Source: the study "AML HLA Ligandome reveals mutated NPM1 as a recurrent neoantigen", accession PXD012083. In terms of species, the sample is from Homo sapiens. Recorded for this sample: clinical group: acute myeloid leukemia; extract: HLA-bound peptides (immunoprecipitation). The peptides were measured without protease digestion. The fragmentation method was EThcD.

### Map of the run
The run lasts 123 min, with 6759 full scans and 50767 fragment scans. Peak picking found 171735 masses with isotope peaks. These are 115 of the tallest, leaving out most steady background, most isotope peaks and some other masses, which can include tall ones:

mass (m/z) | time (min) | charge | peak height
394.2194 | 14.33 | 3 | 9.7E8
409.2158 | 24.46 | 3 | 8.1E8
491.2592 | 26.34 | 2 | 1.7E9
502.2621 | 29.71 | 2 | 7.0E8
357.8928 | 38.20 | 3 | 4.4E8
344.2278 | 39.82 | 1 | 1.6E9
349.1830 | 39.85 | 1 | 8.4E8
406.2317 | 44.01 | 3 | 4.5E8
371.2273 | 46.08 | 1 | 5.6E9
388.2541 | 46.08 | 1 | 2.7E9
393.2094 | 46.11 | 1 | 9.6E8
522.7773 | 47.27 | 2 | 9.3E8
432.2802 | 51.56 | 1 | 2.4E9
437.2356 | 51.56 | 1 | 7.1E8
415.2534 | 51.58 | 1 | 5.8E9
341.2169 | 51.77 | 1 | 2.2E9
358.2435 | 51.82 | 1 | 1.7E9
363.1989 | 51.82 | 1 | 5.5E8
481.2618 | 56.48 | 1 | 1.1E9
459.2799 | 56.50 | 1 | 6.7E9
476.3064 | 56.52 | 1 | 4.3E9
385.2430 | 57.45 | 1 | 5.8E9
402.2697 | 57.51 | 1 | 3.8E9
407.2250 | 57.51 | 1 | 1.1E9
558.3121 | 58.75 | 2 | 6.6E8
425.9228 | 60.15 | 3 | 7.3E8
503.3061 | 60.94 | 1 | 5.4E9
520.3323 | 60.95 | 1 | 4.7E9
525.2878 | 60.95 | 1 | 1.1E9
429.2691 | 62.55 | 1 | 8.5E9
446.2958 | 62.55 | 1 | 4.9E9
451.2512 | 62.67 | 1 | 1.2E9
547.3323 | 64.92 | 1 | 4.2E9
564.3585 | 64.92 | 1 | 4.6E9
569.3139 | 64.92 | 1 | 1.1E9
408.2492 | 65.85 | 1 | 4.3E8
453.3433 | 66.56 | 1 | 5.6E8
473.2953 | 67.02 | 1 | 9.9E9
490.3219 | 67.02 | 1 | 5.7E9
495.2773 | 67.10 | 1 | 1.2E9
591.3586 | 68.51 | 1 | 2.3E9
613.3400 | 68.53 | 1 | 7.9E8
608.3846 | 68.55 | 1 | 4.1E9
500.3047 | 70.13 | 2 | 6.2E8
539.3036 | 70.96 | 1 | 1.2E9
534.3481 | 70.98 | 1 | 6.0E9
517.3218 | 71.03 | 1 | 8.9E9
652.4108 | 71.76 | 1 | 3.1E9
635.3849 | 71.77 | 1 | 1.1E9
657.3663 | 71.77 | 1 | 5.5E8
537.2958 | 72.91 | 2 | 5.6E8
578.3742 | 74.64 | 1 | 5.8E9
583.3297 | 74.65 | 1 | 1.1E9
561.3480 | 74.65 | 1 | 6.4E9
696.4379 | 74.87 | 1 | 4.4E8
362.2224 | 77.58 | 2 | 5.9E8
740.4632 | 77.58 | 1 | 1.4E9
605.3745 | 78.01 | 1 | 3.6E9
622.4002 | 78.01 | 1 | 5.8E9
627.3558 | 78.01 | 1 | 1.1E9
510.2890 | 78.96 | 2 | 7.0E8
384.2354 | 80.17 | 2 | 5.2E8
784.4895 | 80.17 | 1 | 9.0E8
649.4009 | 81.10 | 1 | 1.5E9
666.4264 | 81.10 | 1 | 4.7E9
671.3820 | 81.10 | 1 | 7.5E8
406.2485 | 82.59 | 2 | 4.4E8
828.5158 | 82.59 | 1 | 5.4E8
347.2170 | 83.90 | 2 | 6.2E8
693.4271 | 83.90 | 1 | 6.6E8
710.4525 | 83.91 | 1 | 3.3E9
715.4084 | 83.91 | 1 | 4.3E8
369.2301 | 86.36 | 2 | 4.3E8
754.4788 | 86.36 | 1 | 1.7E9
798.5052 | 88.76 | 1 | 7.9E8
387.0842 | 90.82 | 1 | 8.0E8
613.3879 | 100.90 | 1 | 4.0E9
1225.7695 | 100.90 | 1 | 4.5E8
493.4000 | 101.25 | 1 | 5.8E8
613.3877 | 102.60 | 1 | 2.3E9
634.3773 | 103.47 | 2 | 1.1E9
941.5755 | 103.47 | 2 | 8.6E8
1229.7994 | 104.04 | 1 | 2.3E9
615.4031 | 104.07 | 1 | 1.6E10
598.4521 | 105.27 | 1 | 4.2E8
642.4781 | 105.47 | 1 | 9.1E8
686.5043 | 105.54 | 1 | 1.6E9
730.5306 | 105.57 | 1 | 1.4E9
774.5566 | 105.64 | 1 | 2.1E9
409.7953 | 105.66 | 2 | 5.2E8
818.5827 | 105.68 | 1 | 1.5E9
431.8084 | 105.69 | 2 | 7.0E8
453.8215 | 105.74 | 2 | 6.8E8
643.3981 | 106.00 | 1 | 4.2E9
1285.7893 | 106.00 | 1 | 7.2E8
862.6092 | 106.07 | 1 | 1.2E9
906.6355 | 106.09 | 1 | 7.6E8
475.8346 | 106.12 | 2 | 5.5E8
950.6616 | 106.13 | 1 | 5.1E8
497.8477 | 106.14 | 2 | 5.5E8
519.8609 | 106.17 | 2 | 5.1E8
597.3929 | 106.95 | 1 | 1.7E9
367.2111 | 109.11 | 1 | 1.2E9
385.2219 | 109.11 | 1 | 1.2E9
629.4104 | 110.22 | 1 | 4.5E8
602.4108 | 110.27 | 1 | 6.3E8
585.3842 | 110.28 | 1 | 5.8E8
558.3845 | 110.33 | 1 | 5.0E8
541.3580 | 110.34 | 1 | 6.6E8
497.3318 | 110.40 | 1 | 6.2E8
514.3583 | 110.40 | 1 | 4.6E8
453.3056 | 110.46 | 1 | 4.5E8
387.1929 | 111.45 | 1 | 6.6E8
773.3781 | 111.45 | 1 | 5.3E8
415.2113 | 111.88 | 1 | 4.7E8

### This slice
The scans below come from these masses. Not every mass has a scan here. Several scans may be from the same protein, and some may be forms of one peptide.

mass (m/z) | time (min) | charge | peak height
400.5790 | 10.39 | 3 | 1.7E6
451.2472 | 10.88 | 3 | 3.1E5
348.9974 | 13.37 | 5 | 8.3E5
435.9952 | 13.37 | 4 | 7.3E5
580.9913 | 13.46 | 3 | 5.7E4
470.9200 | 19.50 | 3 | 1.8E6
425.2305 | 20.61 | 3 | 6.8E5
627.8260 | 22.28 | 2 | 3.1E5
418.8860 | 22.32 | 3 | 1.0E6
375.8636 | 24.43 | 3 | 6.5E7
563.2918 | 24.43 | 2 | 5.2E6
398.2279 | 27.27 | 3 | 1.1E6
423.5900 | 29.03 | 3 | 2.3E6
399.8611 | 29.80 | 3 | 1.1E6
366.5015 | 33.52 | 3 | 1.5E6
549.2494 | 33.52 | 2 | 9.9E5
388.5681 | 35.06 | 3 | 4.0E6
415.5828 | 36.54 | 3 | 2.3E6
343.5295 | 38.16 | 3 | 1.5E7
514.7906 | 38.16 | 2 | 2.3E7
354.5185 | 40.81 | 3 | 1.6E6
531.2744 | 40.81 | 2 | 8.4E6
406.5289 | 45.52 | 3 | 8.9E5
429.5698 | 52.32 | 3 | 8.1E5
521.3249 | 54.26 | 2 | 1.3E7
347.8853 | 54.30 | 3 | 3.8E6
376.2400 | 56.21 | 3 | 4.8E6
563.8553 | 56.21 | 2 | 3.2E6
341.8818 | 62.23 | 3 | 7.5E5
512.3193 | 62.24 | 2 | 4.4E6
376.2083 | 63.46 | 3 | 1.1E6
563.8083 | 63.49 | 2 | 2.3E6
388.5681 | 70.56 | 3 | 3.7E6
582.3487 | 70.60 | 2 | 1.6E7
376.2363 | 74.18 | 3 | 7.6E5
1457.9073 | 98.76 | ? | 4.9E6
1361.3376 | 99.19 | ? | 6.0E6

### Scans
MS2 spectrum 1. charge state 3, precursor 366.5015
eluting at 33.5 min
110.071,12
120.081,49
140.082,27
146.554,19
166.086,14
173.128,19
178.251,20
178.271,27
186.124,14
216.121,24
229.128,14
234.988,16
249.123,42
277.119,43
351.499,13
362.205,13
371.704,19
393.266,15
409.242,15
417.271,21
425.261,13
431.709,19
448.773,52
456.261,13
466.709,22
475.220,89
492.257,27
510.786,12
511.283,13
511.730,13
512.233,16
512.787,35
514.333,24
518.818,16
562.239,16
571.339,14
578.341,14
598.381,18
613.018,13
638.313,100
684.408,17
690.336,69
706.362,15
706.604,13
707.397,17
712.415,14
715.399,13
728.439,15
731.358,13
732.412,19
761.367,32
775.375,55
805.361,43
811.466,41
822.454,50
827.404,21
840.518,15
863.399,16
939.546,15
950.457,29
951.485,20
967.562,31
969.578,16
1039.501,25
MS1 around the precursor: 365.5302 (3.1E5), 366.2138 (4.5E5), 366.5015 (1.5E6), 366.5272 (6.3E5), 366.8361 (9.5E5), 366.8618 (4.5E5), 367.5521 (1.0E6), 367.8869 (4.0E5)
Matched peaks: 166.086 = y1+ +F, 706.362 = y6+, 562.239 = z5+, 690.336 = z6+ +K, 805.361 = z7+ +D, 277.119 = b2+ +FE, 466.709 = b8++, 638.313 = c5+, 775.375 = c6+ +H, 431.709 = c7++ +S, 475.220 = c8++ +S, 249.123 = a2+, 110.071 = immonium H, 120.081 = immonium F
Ranked matches:
- FEDKTHSSF: very strong
From: Lysosomal-trafficking regulator (LYST, Q99698)

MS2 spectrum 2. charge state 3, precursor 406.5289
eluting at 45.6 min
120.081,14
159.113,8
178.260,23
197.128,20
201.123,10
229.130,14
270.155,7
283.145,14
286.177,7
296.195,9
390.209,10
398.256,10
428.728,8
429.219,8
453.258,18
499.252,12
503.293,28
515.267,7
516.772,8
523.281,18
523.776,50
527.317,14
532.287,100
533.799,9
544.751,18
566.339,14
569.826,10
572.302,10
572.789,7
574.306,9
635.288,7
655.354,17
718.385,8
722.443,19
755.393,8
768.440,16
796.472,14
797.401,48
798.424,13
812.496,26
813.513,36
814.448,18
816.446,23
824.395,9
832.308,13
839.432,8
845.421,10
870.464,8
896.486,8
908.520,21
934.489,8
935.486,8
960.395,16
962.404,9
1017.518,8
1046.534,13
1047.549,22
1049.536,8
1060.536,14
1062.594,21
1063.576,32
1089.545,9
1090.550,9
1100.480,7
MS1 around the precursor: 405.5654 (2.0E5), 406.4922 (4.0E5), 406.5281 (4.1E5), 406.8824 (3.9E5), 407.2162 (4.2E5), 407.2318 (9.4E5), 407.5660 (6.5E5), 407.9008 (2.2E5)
Matched peaks: -
Ranked matches: none found

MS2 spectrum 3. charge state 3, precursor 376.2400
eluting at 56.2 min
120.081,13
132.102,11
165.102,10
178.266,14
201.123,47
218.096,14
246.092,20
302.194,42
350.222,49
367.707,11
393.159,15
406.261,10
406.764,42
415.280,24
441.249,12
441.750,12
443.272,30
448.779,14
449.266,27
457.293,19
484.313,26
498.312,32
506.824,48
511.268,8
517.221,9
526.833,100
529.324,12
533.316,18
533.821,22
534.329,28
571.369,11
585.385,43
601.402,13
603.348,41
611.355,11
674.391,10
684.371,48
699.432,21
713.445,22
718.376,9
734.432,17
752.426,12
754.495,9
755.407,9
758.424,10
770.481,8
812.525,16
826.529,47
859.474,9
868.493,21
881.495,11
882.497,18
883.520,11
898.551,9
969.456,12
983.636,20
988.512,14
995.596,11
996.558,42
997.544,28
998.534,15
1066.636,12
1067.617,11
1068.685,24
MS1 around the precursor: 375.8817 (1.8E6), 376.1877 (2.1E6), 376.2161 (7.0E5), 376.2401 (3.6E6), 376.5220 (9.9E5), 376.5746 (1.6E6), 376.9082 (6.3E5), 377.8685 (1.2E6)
Matched peaks: 132.102 = y1+ +L, 601.402 = y5+, 585.385 = z5+, 713.445 = z6+ +Q, 826.529 = z7+ +L, 448.779 = b7++, 995.596 = b8+ +V, 498.312 = b8++, 302.194 = c2+ +QR, 415.280 = c3+ +L, 699.432 = c5+ +QR, 350.222 = c5++, 812.525 = c6+ +L, 406.764 = c6++, 457.293 = c7++ +T, 506.824 = c8++ +V, 983.636 = z8+H+
Ranked matches:
- QRLQRLTVL: very strong
From: Lysosomal-trafficking regulator (LYST, Q99698)

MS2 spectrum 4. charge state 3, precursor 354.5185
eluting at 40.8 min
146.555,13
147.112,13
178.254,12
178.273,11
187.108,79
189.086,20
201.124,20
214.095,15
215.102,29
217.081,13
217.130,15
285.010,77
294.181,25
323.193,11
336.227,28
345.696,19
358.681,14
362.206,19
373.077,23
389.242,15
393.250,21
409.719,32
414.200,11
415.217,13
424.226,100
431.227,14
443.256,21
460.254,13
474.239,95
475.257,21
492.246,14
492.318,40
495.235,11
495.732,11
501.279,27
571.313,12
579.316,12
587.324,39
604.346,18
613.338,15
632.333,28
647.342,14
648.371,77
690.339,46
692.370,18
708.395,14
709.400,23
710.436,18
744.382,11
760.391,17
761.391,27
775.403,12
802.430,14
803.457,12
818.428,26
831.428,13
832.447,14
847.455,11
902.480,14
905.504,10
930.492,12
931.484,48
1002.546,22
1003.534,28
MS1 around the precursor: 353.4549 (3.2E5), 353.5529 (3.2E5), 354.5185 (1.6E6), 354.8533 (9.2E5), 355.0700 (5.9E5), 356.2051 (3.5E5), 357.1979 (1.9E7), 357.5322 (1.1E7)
Matched peaks: 389.242 = y3+ +KEL, 492.246 = y4+ +C, 847.455 = y7+ +AQR, 424.226 = y7++, 632.333 = z5+, 760.391 = z6+ +Q, 831.428 = z7+ +A, 930.492 = z8+ +V, 215.102 = b2+ +DV, 414.200 = b4+ +AQ, 431.227 = c4+, 587.324 = c5+ +R, 690.339 = c6+ +C, 818.428 = c7+ +K, 409.719 = c7++, 474.239 = c8++ +E, 415.217 = y7-H2O++, 187.108 = a2+
Ranked matches:
- DVAQRCKEL: very strong
From: Small ribosomal subunit protein uS11 (RPS14, P62263)

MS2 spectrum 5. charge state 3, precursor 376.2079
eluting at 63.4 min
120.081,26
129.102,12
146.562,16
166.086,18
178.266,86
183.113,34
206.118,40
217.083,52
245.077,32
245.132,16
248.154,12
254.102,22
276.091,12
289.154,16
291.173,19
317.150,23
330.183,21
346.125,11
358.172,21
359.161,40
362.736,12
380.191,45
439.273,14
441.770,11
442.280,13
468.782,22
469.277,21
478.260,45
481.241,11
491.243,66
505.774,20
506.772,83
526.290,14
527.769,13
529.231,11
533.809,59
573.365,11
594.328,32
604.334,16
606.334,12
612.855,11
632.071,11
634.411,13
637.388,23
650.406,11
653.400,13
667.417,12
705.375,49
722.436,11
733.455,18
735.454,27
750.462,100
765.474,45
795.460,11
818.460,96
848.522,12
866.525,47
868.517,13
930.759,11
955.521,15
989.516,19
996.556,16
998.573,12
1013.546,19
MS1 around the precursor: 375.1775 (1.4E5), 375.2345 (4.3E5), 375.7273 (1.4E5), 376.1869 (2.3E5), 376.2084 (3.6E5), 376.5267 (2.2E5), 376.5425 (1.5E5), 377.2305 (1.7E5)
Matched peaks: 439.273 = y4+, 653.400 = y6+ +LT, 441.770 = y8++ +TK, 637.388 = z6+, 765.474 = z7+ +K, 866.525 = z8+ +T, 245.077 = b2+ +DE, 346.125 = b3+ +T, 491.243 = c4+, 604.334 = c5+ +L, 705.375 = c6+ +T, 818.460 = c7+ +L, 955.521 = c8+ +H, 478.260 = c8++, 506.772 = c9++ +G, 217.083 = a2+
Ranked matches:
- DETKLTLHGL: very strong
From: ATP-dependent RNA helicase DDX39A (DDX39A, O00148) (or a close relative)

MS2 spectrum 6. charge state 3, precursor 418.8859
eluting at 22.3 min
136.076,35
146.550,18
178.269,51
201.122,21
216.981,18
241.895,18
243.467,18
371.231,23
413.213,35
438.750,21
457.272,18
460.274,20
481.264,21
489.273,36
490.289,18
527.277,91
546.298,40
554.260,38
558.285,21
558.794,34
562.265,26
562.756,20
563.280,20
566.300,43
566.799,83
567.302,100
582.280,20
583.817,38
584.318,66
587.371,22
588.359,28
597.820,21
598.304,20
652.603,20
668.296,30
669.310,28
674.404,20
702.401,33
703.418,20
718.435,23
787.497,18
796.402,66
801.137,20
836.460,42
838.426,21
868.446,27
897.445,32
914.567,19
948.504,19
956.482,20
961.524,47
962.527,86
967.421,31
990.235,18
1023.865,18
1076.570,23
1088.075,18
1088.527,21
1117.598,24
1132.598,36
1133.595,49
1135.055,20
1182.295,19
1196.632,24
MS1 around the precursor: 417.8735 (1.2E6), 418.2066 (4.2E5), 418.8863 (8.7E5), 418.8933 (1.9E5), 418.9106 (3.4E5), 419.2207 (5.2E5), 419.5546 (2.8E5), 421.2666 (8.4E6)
Matched peaks: 718.435 = y6+, 438.750 = y8++ +AS, 489.273 = y9++ +T, 546.298 = y10++ +N, 588.359 = z5+, 702.401 = z6+ +N, 961.524 = z9+ +TAS, 481.264 = z9++, 554.260 = c5+, 668.296 = c6+ +N, 796.402 = c7+ +K, 897.445 = c8+ +T, 527.277 = c9++ +R, 583.817 = c10++ +L, 201.122 = y2-H2O+, 962.527 = z9+H+, 1076.570 = z10+H+, 566.300 = b10-H2O++, 566.799 = b10-NH3++, 413.213 = p-NH3+++, 136.076 = immonium Y, 567.302 = b10-NH3++ M+1
Ranked matches:
- YNTASNKTRLS: very strong
From: Large ribosomal subunit protein eL34 (RPL34, P49207)

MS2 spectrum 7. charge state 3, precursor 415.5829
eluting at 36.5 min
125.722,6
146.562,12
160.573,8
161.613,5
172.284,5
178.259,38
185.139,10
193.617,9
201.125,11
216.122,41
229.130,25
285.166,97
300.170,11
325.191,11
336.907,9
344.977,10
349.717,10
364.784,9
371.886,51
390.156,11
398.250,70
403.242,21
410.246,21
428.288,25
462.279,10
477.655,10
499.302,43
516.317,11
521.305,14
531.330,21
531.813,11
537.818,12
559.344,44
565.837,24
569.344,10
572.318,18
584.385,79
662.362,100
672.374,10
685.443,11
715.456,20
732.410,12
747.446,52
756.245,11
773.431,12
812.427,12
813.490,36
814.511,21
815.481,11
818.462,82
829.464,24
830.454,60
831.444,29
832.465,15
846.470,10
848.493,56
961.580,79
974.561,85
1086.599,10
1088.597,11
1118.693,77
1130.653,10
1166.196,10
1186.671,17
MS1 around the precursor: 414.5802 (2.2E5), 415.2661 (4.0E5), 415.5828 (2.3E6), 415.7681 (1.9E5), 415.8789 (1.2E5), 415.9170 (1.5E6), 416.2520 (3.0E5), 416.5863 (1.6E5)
Matched peaks: 428.288 = z3+ +RRL, 584.385 = z4+ +R, 747.446 = z5+ +Y, 848.493 = z6+ +T, 961.580 = z7+ +L, 559.344 = z8++ +R, 285.166 = c2+ +(pyro)-QR, 398.250 = c3+ +L, 499.302 = c4+ +T, 662.362 = c5+ +Y, 818.462 = c6+ +R, 974.561 = c7+ +R, 1130.653 = c8+ +R, 565.837 = c8++, 1118.693 = z8+H+
Ranked matches:
- (pyro)-QRLTYRRRL: very strong
From: Large ribosomal subunit protein eL34 (RPL34, P49207)

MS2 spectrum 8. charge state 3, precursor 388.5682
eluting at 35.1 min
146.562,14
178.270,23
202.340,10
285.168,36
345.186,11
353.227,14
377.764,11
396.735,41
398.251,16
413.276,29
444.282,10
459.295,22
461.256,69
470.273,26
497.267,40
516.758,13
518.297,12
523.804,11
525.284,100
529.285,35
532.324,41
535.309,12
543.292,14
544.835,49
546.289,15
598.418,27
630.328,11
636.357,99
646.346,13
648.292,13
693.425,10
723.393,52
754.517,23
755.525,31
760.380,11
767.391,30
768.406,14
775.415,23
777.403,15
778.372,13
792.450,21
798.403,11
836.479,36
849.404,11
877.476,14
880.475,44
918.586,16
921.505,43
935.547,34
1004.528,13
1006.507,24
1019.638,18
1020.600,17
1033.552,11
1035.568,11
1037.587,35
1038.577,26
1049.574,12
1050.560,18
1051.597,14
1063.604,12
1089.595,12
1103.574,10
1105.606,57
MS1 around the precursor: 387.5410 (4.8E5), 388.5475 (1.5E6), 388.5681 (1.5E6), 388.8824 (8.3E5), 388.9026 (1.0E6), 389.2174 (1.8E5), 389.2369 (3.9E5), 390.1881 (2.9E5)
Matched peaks: 598.418 = z5+, 754.517 = z6+ +R, 377.764 = z6++, 459.295 = z7++ +Y, 723.393 = c5+, 836.479 = c6+ +I, 935.547 = c7+ +V, 532.324 = c8++ +K, 755.525 = z6+H+, 918.586 = z7+H+, 1019.638 = z8+H+
Ranked matches:
- ETYRRIVKV: very strong
From: Aurora kinase B (AURKB, Q96GD4)

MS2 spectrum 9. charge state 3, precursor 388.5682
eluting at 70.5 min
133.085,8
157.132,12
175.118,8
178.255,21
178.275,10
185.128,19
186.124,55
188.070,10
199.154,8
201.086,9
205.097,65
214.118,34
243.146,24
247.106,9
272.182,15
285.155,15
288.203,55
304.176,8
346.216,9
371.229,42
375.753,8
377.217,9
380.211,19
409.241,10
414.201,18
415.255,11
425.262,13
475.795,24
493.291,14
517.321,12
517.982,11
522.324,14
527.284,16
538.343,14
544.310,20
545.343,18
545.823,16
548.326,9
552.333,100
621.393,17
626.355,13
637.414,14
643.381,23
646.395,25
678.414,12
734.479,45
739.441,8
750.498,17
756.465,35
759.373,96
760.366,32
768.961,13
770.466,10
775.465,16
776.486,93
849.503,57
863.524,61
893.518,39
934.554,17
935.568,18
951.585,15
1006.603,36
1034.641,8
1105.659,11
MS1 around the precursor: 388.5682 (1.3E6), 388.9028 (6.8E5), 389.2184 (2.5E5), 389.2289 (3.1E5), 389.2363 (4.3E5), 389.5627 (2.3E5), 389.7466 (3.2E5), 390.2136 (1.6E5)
Matched peaks: 175.118 = y1+ +R, 288.203 = y2+ +I, 425.262 = y3+ +H, 538.343 = y4+ +I, 637.414 = y5+ +V, 750.498 = y6+ +I, 375.753 = y6++, 475.795 = y8++ +AE, 272.182 = z2+ +IR, 409.241 = z3+ +H, 522.324 = z4+ +I, 621.393 = z5+ +V, 734.479 = z6+ +I, 863.524 = z7+ +E, 934.554 = z8+ +A, 517.321 = z9++ +V, 214.118 = b2+ +NV, 285.155 = b3+ +A, 414.201 = b4+ +E, 527.284 = b5+ +I, 626.355 = b6+ +V, 739.441 = b7+ +I, 544.310 = c5+, 643.381 = c6+ +V, 756.465 = c7+ +I, 893.518 = c8+ +H, 1006.603 = c9+ +I, 935.568 = z8+H+, 1034.641 = z9+H+, 186.124 = a2+, 201.086 = AE internal
Ranked matches:
- NVAEIVIHIR: very strong
From: Kinetochore protein Nuf2 (NUF2, Q9BZD4)

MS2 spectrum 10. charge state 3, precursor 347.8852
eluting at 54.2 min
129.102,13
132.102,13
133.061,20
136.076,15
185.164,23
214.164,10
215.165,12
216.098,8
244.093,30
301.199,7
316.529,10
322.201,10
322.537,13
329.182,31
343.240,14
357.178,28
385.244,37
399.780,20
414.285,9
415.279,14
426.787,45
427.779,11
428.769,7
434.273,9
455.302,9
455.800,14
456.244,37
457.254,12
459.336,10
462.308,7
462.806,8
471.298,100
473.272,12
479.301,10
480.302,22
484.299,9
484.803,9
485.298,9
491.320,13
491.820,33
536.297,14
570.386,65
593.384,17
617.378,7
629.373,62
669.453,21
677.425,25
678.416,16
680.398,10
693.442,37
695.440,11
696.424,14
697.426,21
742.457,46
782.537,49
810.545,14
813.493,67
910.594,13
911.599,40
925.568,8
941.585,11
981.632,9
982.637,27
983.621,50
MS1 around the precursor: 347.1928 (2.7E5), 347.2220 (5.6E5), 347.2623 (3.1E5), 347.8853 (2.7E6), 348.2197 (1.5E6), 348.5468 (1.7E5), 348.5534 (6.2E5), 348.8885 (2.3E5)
Matched peaks: 343.240 = y6++, 399.780 = y7++ +L, 301.199 = z3+ +AKV, 414.285 = z4+ +I, 570.386 = z5+ +R, 669.453 = z6+ +V, 782.537 = z7+ +L, 910.594 = z8+ +Q, 455.800 = z8++, 244.093 = b2+ +DQ, 357.178 = b3+ +L, 456.244 = b4+ +V, 133.061 = c1+ +D, 473.272 = c4+ +QLV, 629.373 = c5+ +R, 742.457 = c6+ +I, 813.493 = c7+ +A, 941.585 = c8+ +K, 471.298 = c8++, 455.302 = y8-NH3++, 911.599 = z8+H+, 216.098 = a2+, 329.182 = a3+
Ranked matches:
- DQLVRIAKV: very strong
From: Casein kinase II subunit alpha (CSNK2A1, P68400) (or a close relative)

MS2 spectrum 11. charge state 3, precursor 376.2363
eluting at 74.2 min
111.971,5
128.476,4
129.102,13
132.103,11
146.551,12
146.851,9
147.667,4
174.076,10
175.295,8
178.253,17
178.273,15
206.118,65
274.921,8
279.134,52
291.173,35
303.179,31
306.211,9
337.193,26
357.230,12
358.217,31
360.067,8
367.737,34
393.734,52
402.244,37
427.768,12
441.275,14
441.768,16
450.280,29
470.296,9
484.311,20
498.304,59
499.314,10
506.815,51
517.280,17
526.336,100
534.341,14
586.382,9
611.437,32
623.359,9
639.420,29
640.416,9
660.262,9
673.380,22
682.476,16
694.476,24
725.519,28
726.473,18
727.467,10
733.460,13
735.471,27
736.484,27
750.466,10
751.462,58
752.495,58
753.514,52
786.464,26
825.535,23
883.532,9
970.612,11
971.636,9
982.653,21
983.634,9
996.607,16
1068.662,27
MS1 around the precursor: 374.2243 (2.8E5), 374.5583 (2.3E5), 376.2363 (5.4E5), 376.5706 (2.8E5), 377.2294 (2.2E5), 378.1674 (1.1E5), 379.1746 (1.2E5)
Matched peaks: 132.103 = y1+ +L, 611.437 = z5+, 726.473 = z6+ +D, 825.535 = z7+ +V, 441.768 = b7++, 498.304 = b8++ +L, 303.179 = c2+ +ER, 402.244 = c3+ +V, 517.280 = c4+ +D, 673.380 = c5+ +R, 337.193 = c5++, 786.464 = c6+ +I, 393.734 = c6++, 450.280 = c7++ +I, 506.815 = c8++ +L, 982.653 = z8+H+, 357.230 = a3+
Ranked matches:
- ERVDRIILL: very strong
From: EH domain-containing protein 1 (EHD1, Q9H4M9) (or a close relative)

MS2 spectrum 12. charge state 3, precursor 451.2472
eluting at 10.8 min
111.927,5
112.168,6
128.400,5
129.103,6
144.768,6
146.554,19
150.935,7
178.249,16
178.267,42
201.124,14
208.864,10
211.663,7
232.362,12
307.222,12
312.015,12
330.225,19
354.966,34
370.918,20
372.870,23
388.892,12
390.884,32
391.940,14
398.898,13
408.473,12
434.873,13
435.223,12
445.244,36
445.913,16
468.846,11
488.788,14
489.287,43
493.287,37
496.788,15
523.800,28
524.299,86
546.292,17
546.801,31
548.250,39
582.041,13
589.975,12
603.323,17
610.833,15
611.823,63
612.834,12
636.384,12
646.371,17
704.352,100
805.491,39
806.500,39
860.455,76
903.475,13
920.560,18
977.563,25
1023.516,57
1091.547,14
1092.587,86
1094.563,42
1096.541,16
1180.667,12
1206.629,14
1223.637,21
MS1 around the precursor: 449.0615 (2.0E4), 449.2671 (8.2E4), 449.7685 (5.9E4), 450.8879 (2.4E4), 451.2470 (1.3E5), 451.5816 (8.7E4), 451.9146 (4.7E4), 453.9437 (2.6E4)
Matched peaks: 496.788 = y8++, 330.225 = z3+ +AKK, 493.287 = z4+ +Y, 805.491 = z6+ +RR, 488.788 = z8++ +GN, 546.292 = z9++ +D, 603.323 = b10++, 548.250 = c5+, 704.352 = c6+ +R, 860.455 = c7+ +R, 1023.516 = c8+ +Y, 1094.563 = c9+ +A, 611.823 = c10++ +K, 129.103 = y1-H2O+, 806.500 = z6+H+, 977.563 = z8+H+, 1092.587 = z9+H+, 1223.637 = z10+H+, 445.244 = p-H2O+++
Ranked matches:
- IMDGNRRYAKK: very strong
From: Dehydrodolichyl diphosphate synthase complex subunit DHDDS (DHDDS, Q86SQ9)

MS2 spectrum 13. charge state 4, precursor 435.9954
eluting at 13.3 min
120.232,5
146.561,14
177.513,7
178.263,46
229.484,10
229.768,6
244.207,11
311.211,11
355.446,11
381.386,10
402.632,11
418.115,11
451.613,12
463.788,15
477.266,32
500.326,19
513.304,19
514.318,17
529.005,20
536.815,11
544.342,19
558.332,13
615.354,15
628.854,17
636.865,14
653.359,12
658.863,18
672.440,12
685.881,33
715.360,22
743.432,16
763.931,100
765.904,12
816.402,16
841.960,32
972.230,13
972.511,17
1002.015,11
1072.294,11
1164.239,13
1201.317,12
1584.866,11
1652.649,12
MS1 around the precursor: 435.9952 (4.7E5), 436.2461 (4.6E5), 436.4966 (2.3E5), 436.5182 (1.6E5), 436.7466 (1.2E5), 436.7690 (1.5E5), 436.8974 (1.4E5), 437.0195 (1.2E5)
Matched peaks: 477.266 = y13+++, 463.788 = z8++, 514.318 = z9++ +T, 658.863 = z12++ +SDS, 513.304 = c5+, 715.360 = c7+ +DS, 816.402 = c8+ +T, 972.511 = c9+ +R, 628.854 = c11++ +RK, 685.881 = c13++ +GG, 763.931 = c14++ +R
Ranked matches:
- TPIPSDSTRRKGGRRG: very strong
From: Small ribosomal subunit protein uS11 (RPS14, P62263)

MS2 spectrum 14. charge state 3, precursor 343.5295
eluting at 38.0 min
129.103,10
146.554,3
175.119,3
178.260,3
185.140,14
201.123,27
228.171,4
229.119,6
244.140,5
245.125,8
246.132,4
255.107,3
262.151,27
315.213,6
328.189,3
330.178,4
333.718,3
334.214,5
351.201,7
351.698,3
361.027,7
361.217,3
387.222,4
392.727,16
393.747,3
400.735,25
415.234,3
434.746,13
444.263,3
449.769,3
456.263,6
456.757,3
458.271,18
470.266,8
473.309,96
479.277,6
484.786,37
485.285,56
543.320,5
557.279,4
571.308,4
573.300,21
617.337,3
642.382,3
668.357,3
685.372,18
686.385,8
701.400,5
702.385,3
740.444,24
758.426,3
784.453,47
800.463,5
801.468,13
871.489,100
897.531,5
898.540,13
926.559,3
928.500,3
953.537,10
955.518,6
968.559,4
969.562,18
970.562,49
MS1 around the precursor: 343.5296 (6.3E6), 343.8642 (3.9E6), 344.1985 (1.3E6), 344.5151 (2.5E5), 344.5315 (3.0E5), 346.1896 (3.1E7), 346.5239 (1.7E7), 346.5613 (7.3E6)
Matched peaks: 175.119 = y1+ +R, 262.151 = y2+ +S, 361.217 = y3+ +V, 458.271 = y4+ +P, 573.300 = y5+ +D, 701.400 = y6+ +K, 351.201 = y6++, 800.463 = y7+ +V, 400.735 = y7++, 246.132 = z2+ +SR, 557.279 = z5+ +DPV, 685.372 = z6+ +K, 897.531 = z8+ +IV, 229.119 = b2+ +DI, 328.189 = b3+ +V, 571.308 = b5+ +KD, 668.357 = b6+ +P, 473.309 = c4+, 784.453 = c7+ +DPV, 392.727 = c7++, 871.489 = c8+ +S, 244.140 = y2-H2O+, 245.125 = y2-NH3+, 686.385 = z6+H+, 898.540 = z8+H+, 201.123 = a2+, 228.171 = VK internal
Ranked matches:
- DIVKDPVSR: very strong
From: Casein kinase II subunit alpha (CSNK2A1, P68400) (or a close relative)

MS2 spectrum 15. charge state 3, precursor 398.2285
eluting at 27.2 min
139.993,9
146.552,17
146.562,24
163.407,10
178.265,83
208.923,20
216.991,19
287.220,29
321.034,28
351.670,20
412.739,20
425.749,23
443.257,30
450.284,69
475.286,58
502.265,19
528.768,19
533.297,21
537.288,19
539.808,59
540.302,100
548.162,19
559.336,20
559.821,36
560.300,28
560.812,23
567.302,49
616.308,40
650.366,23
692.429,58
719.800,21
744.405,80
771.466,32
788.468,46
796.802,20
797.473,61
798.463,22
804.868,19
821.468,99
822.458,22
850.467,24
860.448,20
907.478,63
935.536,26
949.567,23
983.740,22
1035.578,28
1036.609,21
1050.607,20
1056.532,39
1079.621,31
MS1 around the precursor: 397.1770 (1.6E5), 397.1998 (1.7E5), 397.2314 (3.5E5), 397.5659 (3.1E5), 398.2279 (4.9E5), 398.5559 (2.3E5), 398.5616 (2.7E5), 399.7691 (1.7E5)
Matched peaks: 540.302 = y8++, 502.265 = z4+, 616.308 = z5+ +N, 744.405 = z6+ +K, 907.478 = z7+ +Y, 287.220 = c2+ +LR, 450.284 = c3+ +Y, 692.429 = c5+ +KN, 821.468 = c6+ +E, 949.567 = c7+ +K, 475.286 = c7++, 539.808 = c8++ +E
Ranked matches:
- LRYKNEKEL: very strong
From: Sperm-associated antigen 5 (SPAG5, Q96R06)

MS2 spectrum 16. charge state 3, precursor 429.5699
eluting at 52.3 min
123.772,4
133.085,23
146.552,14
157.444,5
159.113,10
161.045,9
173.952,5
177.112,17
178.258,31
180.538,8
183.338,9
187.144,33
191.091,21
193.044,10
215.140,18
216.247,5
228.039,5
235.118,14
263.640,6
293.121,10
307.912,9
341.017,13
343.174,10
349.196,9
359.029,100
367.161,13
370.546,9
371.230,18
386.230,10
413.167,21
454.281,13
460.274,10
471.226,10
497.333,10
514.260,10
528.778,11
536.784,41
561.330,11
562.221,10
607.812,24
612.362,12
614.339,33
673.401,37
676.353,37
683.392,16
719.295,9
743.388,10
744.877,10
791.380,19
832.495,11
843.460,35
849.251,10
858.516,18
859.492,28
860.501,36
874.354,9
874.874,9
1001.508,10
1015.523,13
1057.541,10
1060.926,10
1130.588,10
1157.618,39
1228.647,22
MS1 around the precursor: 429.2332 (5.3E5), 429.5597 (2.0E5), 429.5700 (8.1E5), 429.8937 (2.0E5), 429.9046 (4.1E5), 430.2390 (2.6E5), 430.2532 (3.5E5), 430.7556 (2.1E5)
Matched peaks: 536.784 = y9++, 497.333 = z4+, 612.362 = z5+ +D, 528.778 = z9++, 215.140 = b2+ +TI, 460.274 = c4+, 561.330 = c5+ +T, 676.353 = c6+ +D, 791.380 = c7+ +D, 1001.508 = c9+ +LP, 1157.618 = c10+ +R, 187.144 = a2+
Ranked matches:
- TIIDTDDLPRK: very strong
From: Disco-interacting protein 2 homolog B (DIP2B, Q9P265)

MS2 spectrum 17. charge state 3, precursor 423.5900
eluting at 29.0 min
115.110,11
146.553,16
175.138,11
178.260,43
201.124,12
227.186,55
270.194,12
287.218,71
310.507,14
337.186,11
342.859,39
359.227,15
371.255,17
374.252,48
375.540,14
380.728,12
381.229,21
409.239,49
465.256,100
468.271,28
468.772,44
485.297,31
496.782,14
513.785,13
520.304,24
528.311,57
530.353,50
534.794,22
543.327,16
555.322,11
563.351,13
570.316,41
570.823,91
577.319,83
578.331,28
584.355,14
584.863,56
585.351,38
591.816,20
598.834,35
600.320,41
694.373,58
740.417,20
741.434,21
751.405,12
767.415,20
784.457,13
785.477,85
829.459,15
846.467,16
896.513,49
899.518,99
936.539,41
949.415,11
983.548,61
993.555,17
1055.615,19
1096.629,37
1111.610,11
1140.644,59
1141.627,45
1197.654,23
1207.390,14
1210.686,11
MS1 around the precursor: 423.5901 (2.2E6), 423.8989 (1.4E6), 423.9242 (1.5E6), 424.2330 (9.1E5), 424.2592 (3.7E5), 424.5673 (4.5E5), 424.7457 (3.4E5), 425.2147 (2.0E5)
Matched peaks: 371.255 = z3+ +RIV, 485.297 = z4+ +N, 740.417 = z7+ +TPG, 896.513 = z8+ +R, 983.548 = z9+ +S, 1096.629 = z10+ +L, 270.194 = b2+ +RL, 287.218 = c2+ +RL, 374.252 = c3+ +S, 530.353 = c4+ +R, 785.477 = c7+ +TPG, 899.518 = c8+ +N, 1055.615 = c9+ +R, 528.311 = c9++, 584.863 = c10++ +I, 543.327 = z5+H+
Ranked matches:
- RLSRTPGNRIV: very strong
From: Large ribosomal subunit protein eL34 (RPL34, P49207)

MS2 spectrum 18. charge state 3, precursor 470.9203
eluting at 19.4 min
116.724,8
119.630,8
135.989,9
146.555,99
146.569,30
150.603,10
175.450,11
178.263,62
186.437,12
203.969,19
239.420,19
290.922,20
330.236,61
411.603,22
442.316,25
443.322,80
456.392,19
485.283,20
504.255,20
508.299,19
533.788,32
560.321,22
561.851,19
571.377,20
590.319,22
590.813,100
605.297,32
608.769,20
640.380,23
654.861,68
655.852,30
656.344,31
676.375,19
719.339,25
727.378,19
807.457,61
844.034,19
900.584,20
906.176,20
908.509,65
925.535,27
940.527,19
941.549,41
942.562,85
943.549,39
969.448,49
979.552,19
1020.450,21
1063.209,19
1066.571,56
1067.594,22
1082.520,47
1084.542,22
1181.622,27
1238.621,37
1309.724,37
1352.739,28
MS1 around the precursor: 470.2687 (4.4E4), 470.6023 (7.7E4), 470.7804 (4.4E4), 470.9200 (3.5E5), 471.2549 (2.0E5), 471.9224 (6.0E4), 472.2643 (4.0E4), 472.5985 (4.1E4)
Matched peaks: 504.255 = z5+, 605.297 = z6+ +T, 719.339 = z7+ +N, 969.448 = z9+ +SY, 1082.520 = z10+ +L, 1238.621 = z11+ +R, 330.236 = c2+ +RR, 443.322 = c3+ +L, 807.457 = c6+ +SYN, 908.509 = c7+ +T, 979.552 = c8+ +A, 1066.571 = c9+ +S, 533.788 = c9++, 590.813 = c10++ +N, 654.861 = c11++ +K, 442.316 = c3-H+
Ranked matches:
- RRLSYNTASNKT: very strong
From: Large ribosomal subunit protein eL34 (RPL34, P49207)

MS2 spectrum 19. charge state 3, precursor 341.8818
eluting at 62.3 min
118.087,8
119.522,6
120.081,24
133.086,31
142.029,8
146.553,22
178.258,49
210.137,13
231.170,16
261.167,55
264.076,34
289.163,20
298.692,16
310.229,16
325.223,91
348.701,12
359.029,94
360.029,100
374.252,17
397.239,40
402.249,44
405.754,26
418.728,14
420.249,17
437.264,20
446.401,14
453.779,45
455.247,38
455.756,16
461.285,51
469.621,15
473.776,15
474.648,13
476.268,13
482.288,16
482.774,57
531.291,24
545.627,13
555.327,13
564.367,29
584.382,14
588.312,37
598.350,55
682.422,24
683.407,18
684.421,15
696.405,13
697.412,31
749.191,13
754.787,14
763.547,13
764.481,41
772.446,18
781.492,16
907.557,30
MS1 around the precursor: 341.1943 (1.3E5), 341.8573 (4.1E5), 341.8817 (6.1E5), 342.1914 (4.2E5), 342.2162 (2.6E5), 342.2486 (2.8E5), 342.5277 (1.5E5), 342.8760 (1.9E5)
Matched peaks: 118.087 = y1+ +V, 231.170 = y2+ +L, 564.367 = z5+, 764.481 = z7+ +LS, 397.239 = b7++, 453.779 = b8++ +L, 261.167 = c2+ +SR, 374.252 = c3+ +L, 461.285 = c4+ +S, 697.412 = c6+ +HV, 405.754 = c7++ +L, 696.405 = c6-H+
Ranked matches:
- SRLSHVLLV: very strong
From: F-box only protein 38 (FBXO38, Q6PIJ6)

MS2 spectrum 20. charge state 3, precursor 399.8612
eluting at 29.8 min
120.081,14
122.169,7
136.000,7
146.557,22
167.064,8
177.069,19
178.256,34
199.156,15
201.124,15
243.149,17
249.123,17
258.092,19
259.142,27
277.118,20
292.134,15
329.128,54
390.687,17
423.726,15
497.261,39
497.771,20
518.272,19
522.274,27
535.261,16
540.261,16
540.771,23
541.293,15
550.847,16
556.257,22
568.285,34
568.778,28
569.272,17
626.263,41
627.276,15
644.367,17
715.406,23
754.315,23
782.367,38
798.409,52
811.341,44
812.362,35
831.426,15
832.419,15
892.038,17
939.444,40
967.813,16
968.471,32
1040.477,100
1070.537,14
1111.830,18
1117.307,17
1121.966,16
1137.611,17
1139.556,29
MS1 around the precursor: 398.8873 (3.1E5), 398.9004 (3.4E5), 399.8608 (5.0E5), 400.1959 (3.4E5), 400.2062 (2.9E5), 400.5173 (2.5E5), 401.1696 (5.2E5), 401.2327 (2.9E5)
Matched peaks: 423.726 = y8++, 497.261 = y9++ +F, 644.367 = z6+, 715.406 = z7+ +A, 626.263 = c6+, 754.315 = c7+ +Q, 811.341 = c8+ +G, 939.444 = c9+ +K, 1040.477 = c10+ +T, 259.142 = y2-NH3+, 540.261 = y10-NH3++, 177.069 = a2+, 120.081 = immonium F
Ranked matches:
- TCFDAAQGKTR: very strong
From: Regulator of G-protein signaling 16 (RGS16, O15492)

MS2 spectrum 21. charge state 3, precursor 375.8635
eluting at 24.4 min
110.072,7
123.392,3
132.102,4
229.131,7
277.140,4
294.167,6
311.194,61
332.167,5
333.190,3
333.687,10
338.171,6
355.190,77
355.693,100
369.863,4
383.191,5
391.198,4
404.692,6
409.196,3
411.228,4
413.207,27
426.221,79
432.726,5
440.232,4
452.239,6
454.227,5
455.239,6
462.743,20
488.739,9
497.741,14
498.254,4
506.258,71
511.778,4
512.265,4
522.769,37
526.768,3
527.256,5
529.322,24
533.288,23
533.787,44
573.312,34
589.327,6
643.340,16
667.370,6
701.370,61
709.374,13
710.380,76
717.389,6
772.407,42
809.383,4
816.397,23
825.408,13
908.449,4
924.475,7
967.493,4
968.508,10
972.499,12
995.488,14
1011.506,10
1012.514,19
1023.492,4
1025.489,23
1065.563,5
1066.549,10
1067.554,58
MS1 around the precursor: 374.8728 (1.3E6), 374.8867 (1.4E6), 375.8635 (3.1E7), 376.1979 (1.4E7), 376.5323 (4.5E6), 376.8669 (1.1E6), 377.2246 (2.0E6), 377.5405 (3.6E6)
Matched peaks: 132.102 = y1+ +L, 589.327 = y5+, 717.389 = y6+ +Q, 573.312 = z5+, 701.370 = z6+ +Q, 816.397 = z7+ +D, 972.499 = z8+ +R, 294.167 = b2+ +HR, 409.196 = b3+ +D, 404.692 = b6++ +QRD, 454.227 = b7++ +V, 497.741 = b8++ +S, 311.194 = c2+ +HR, 426.221 = c3+ +D, 710.380 = c5+ +QR, 355.693 = c5++, 825.408 = c6+ +D, 413.207 = c6++, 924.475 = c7+ +V, 462.743 = c7++, 1011.506 = c8+ +S, 506.258 = c8++, 277.140 = b2-NH3+, 488.739 = b8-H2O++, 709.374 = c5-H+, 369.863 = p-H2O+++, 110.072 = immonium H
Ranked matches:
- HRDQRDVSL: very strong
From: Disco-interacting protein 2 homolog B (DIP2B, Q9P265)

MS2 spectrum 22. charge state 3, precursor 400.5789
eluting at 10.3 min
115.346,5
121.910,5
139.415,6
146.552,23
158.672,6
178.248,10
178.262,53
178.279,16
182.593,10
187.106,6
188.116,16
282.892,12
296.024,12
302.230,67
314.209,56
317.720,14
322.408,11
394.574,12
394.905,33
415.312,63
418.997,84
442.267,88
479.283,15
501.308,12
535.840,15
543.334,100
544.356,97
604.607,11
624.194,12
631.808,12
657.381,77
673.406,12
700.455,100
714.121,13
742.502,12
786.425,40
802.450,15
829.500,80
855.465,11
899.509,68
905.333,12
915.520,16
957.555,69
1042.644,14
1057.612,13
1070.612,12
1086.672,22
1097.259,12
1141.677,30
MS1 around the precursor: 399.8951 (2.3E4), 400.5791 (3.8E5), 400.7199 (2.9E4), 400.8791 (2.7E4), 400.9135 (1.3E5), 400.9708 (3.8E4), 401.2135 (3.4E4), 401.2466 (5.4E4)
Matched peaks: 673.406 = y5+, 802.450 = y6+ +E, 915.520 = y7+ +L, 657.381 = z5+, 786.425 = z6+ +E, 899.509 = z7+ +L, 302.230 = c2+ +KR, 415.312 = c3+ +L, 544.356 = c4+ +E, 700.455 = c5+ +R, 829.500 = c6+ +E, 957.555 = c7+ +Q, 479.283 = c7++, 543.334 = c8++ +K, 394.574 = p-H2O+++, 394.905 = p-NH3+++
Ranked matches:
- KRLEREQKL: very strong
From: Geranylgeranyl transferase type-2 subunit alpha (RABGGTA, Q92696)

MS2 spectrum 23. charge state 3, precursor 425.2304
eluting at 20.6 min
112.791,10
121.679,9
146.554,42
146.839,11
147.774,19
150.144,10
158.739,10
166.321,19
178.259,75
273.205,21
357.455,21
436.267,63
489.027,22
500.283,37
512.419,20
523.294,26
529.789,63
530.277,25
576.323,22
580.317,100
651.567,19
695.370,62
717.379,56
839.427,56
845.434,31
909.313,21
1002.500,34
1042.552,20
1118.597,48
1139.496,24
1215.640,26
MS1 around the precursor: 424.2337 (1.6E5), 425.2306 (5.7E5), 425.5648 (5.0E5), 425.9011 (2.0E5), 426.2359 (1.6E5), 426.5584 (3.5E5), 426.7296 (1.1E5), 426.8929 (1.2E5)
Matched peaks: 695.370 = z6+, 839.427 = z8+ +SG, 1002.500 = z9+ +Y, 273.205 = c2+ +RV, 436.267 = c3+ +Y, 523.294 = c4+ +S, 580.317 = c5+ +G, 717.379 = c6+ +H, 845.434 = c7+ +Q, 529.789 = c9++ +GR
Ranked matches:
- RVYSGHQGRTI: very strong
From: Nucleolar RNA helicase 2 (DDX21, Q9NR30)

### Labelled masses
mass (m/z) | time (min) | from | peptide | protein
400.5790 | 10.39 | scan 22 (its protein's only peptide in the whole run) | KRLEREQKL | RABGGTA (rests on one peptide)
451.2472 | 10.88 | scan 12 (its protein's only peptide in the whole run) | IMDGNRRYAKK | DHDDS (rests on one peptide)
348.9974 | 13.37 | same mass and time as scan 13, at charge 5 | TPIPSDSTRRKGGRRG | RPS14
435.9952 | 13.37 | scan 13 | TPIPSDSTRRKGGRRG | RPS14
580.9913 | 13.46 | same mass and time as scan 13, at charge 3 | TPIPSDSTRRKGGRRG | RPS14
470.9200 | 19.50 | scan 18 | RRLSYNTASNKT | RPL34
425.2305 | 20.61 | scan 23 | RVYSGHQGRTI | DDX21
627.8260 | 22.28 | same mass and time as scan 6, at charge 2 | YNTASNKTRLS | RPL34
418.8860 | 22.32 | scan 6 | YNTASNKTRLS | RPL34
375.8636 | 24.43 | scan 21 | HRDQRDVSL | DIP2B
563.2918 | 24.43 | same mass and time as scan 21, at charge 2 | HRDQRDVSL | DIP2B
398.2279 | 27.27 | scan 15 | LRYKNEKEL | SPAG5
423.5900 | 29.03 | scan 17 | RLSRTPGNRIV | RPL34
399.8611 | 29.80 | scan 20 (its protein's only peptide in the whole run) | TCFDAAQGKTR | RGS16 (rests on one peptide)
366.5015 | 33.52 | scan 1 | FEDKTHSSF | LYST
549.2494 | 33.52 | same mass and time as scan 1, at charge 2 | FEDKTHSSF | LYST
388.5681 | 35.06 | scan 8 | ETYRRIVKV | AURKB
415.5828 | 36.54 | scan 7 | (pyro)-QRLTYRRRL | RPL34
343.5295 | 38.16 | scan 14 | DIVKDPVSR | CSNK2A1 (or a close relative)
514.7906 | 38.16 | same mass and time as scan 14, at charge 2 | DIVKDPVSR | CSNK2A1 (or a close relative)
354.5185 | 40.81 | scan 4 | DVAQRCKEL | RPS14
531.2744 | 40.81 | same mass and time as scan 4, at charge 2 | DVAQRCKEL | RPS14
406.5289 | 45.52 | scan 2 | unknown | -
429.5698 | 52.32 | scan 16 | TIIDTDDLPRK | DIP2B
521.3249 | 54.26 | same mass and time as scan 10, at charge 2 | DQLVRIAKV | CSNK2A1 (or a close relative)
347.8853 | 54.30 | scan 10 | DQLVRIAKV | CSNK2A1 (or a close relative)
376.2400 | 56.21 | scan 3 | QRLQRLTVL | LYST
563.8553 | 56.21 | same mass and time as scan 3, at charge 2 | QRLQRLTVL | LYST
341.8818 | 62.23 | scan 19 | SRLSHVLLV | FBXO38
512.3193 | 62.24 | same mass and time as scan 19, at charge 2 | SRLSHVLLV | FBXO38
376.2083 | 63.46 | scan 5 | DETKLTLHGL | DDX39A (or a close relative)
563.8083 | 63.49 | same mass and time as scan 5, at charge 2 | DETKLTLHGL | DDX39A (or a close relative)
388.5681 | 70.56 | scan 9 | NVAEIVIHIR | NUF2
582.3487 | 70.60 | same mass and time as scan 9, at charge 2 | NVAEIVIHIR | NUF2
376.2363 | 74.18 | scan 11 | ERVDRIILL | EHD1 (or a close relative)
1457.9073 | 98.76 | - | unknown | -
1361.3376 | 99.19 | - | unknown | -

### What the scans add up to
- Scans 1 and 3: 2 peptides of Lysosomal-trafficking regulator (LYST, Q99698). These scans cover residues 2641-2649 and 2993-3001 of its 3801 residues.
- Scans 4 and 13: 2 peptides of Small ribosomal subunit protein uS11 (RPS14, P62263). These scans cover residues 80-88 and 133-148 of its 151 residues.
- Scans 6, 7, 17 and 18: 4 peptides of Large ribosomal subunit protein eL34 (RPL34, P49207). These scans cover residues 3-31 of its 117 residues.
- Scans 10 and 14: 2 peptides of Casein kinase II subunit alpha (CSNK2A1, P68400). These scans cover residues 99-107 and 240-248 of its 391 residues. Each could also come from a close relative.
- Scans 16 and 21: 2 peptides of Disco-interacting protein 2 homolog B (DIP2B, Q9P265). These scans cover residues 622-630 and 1129-1139 of its 1576 residues.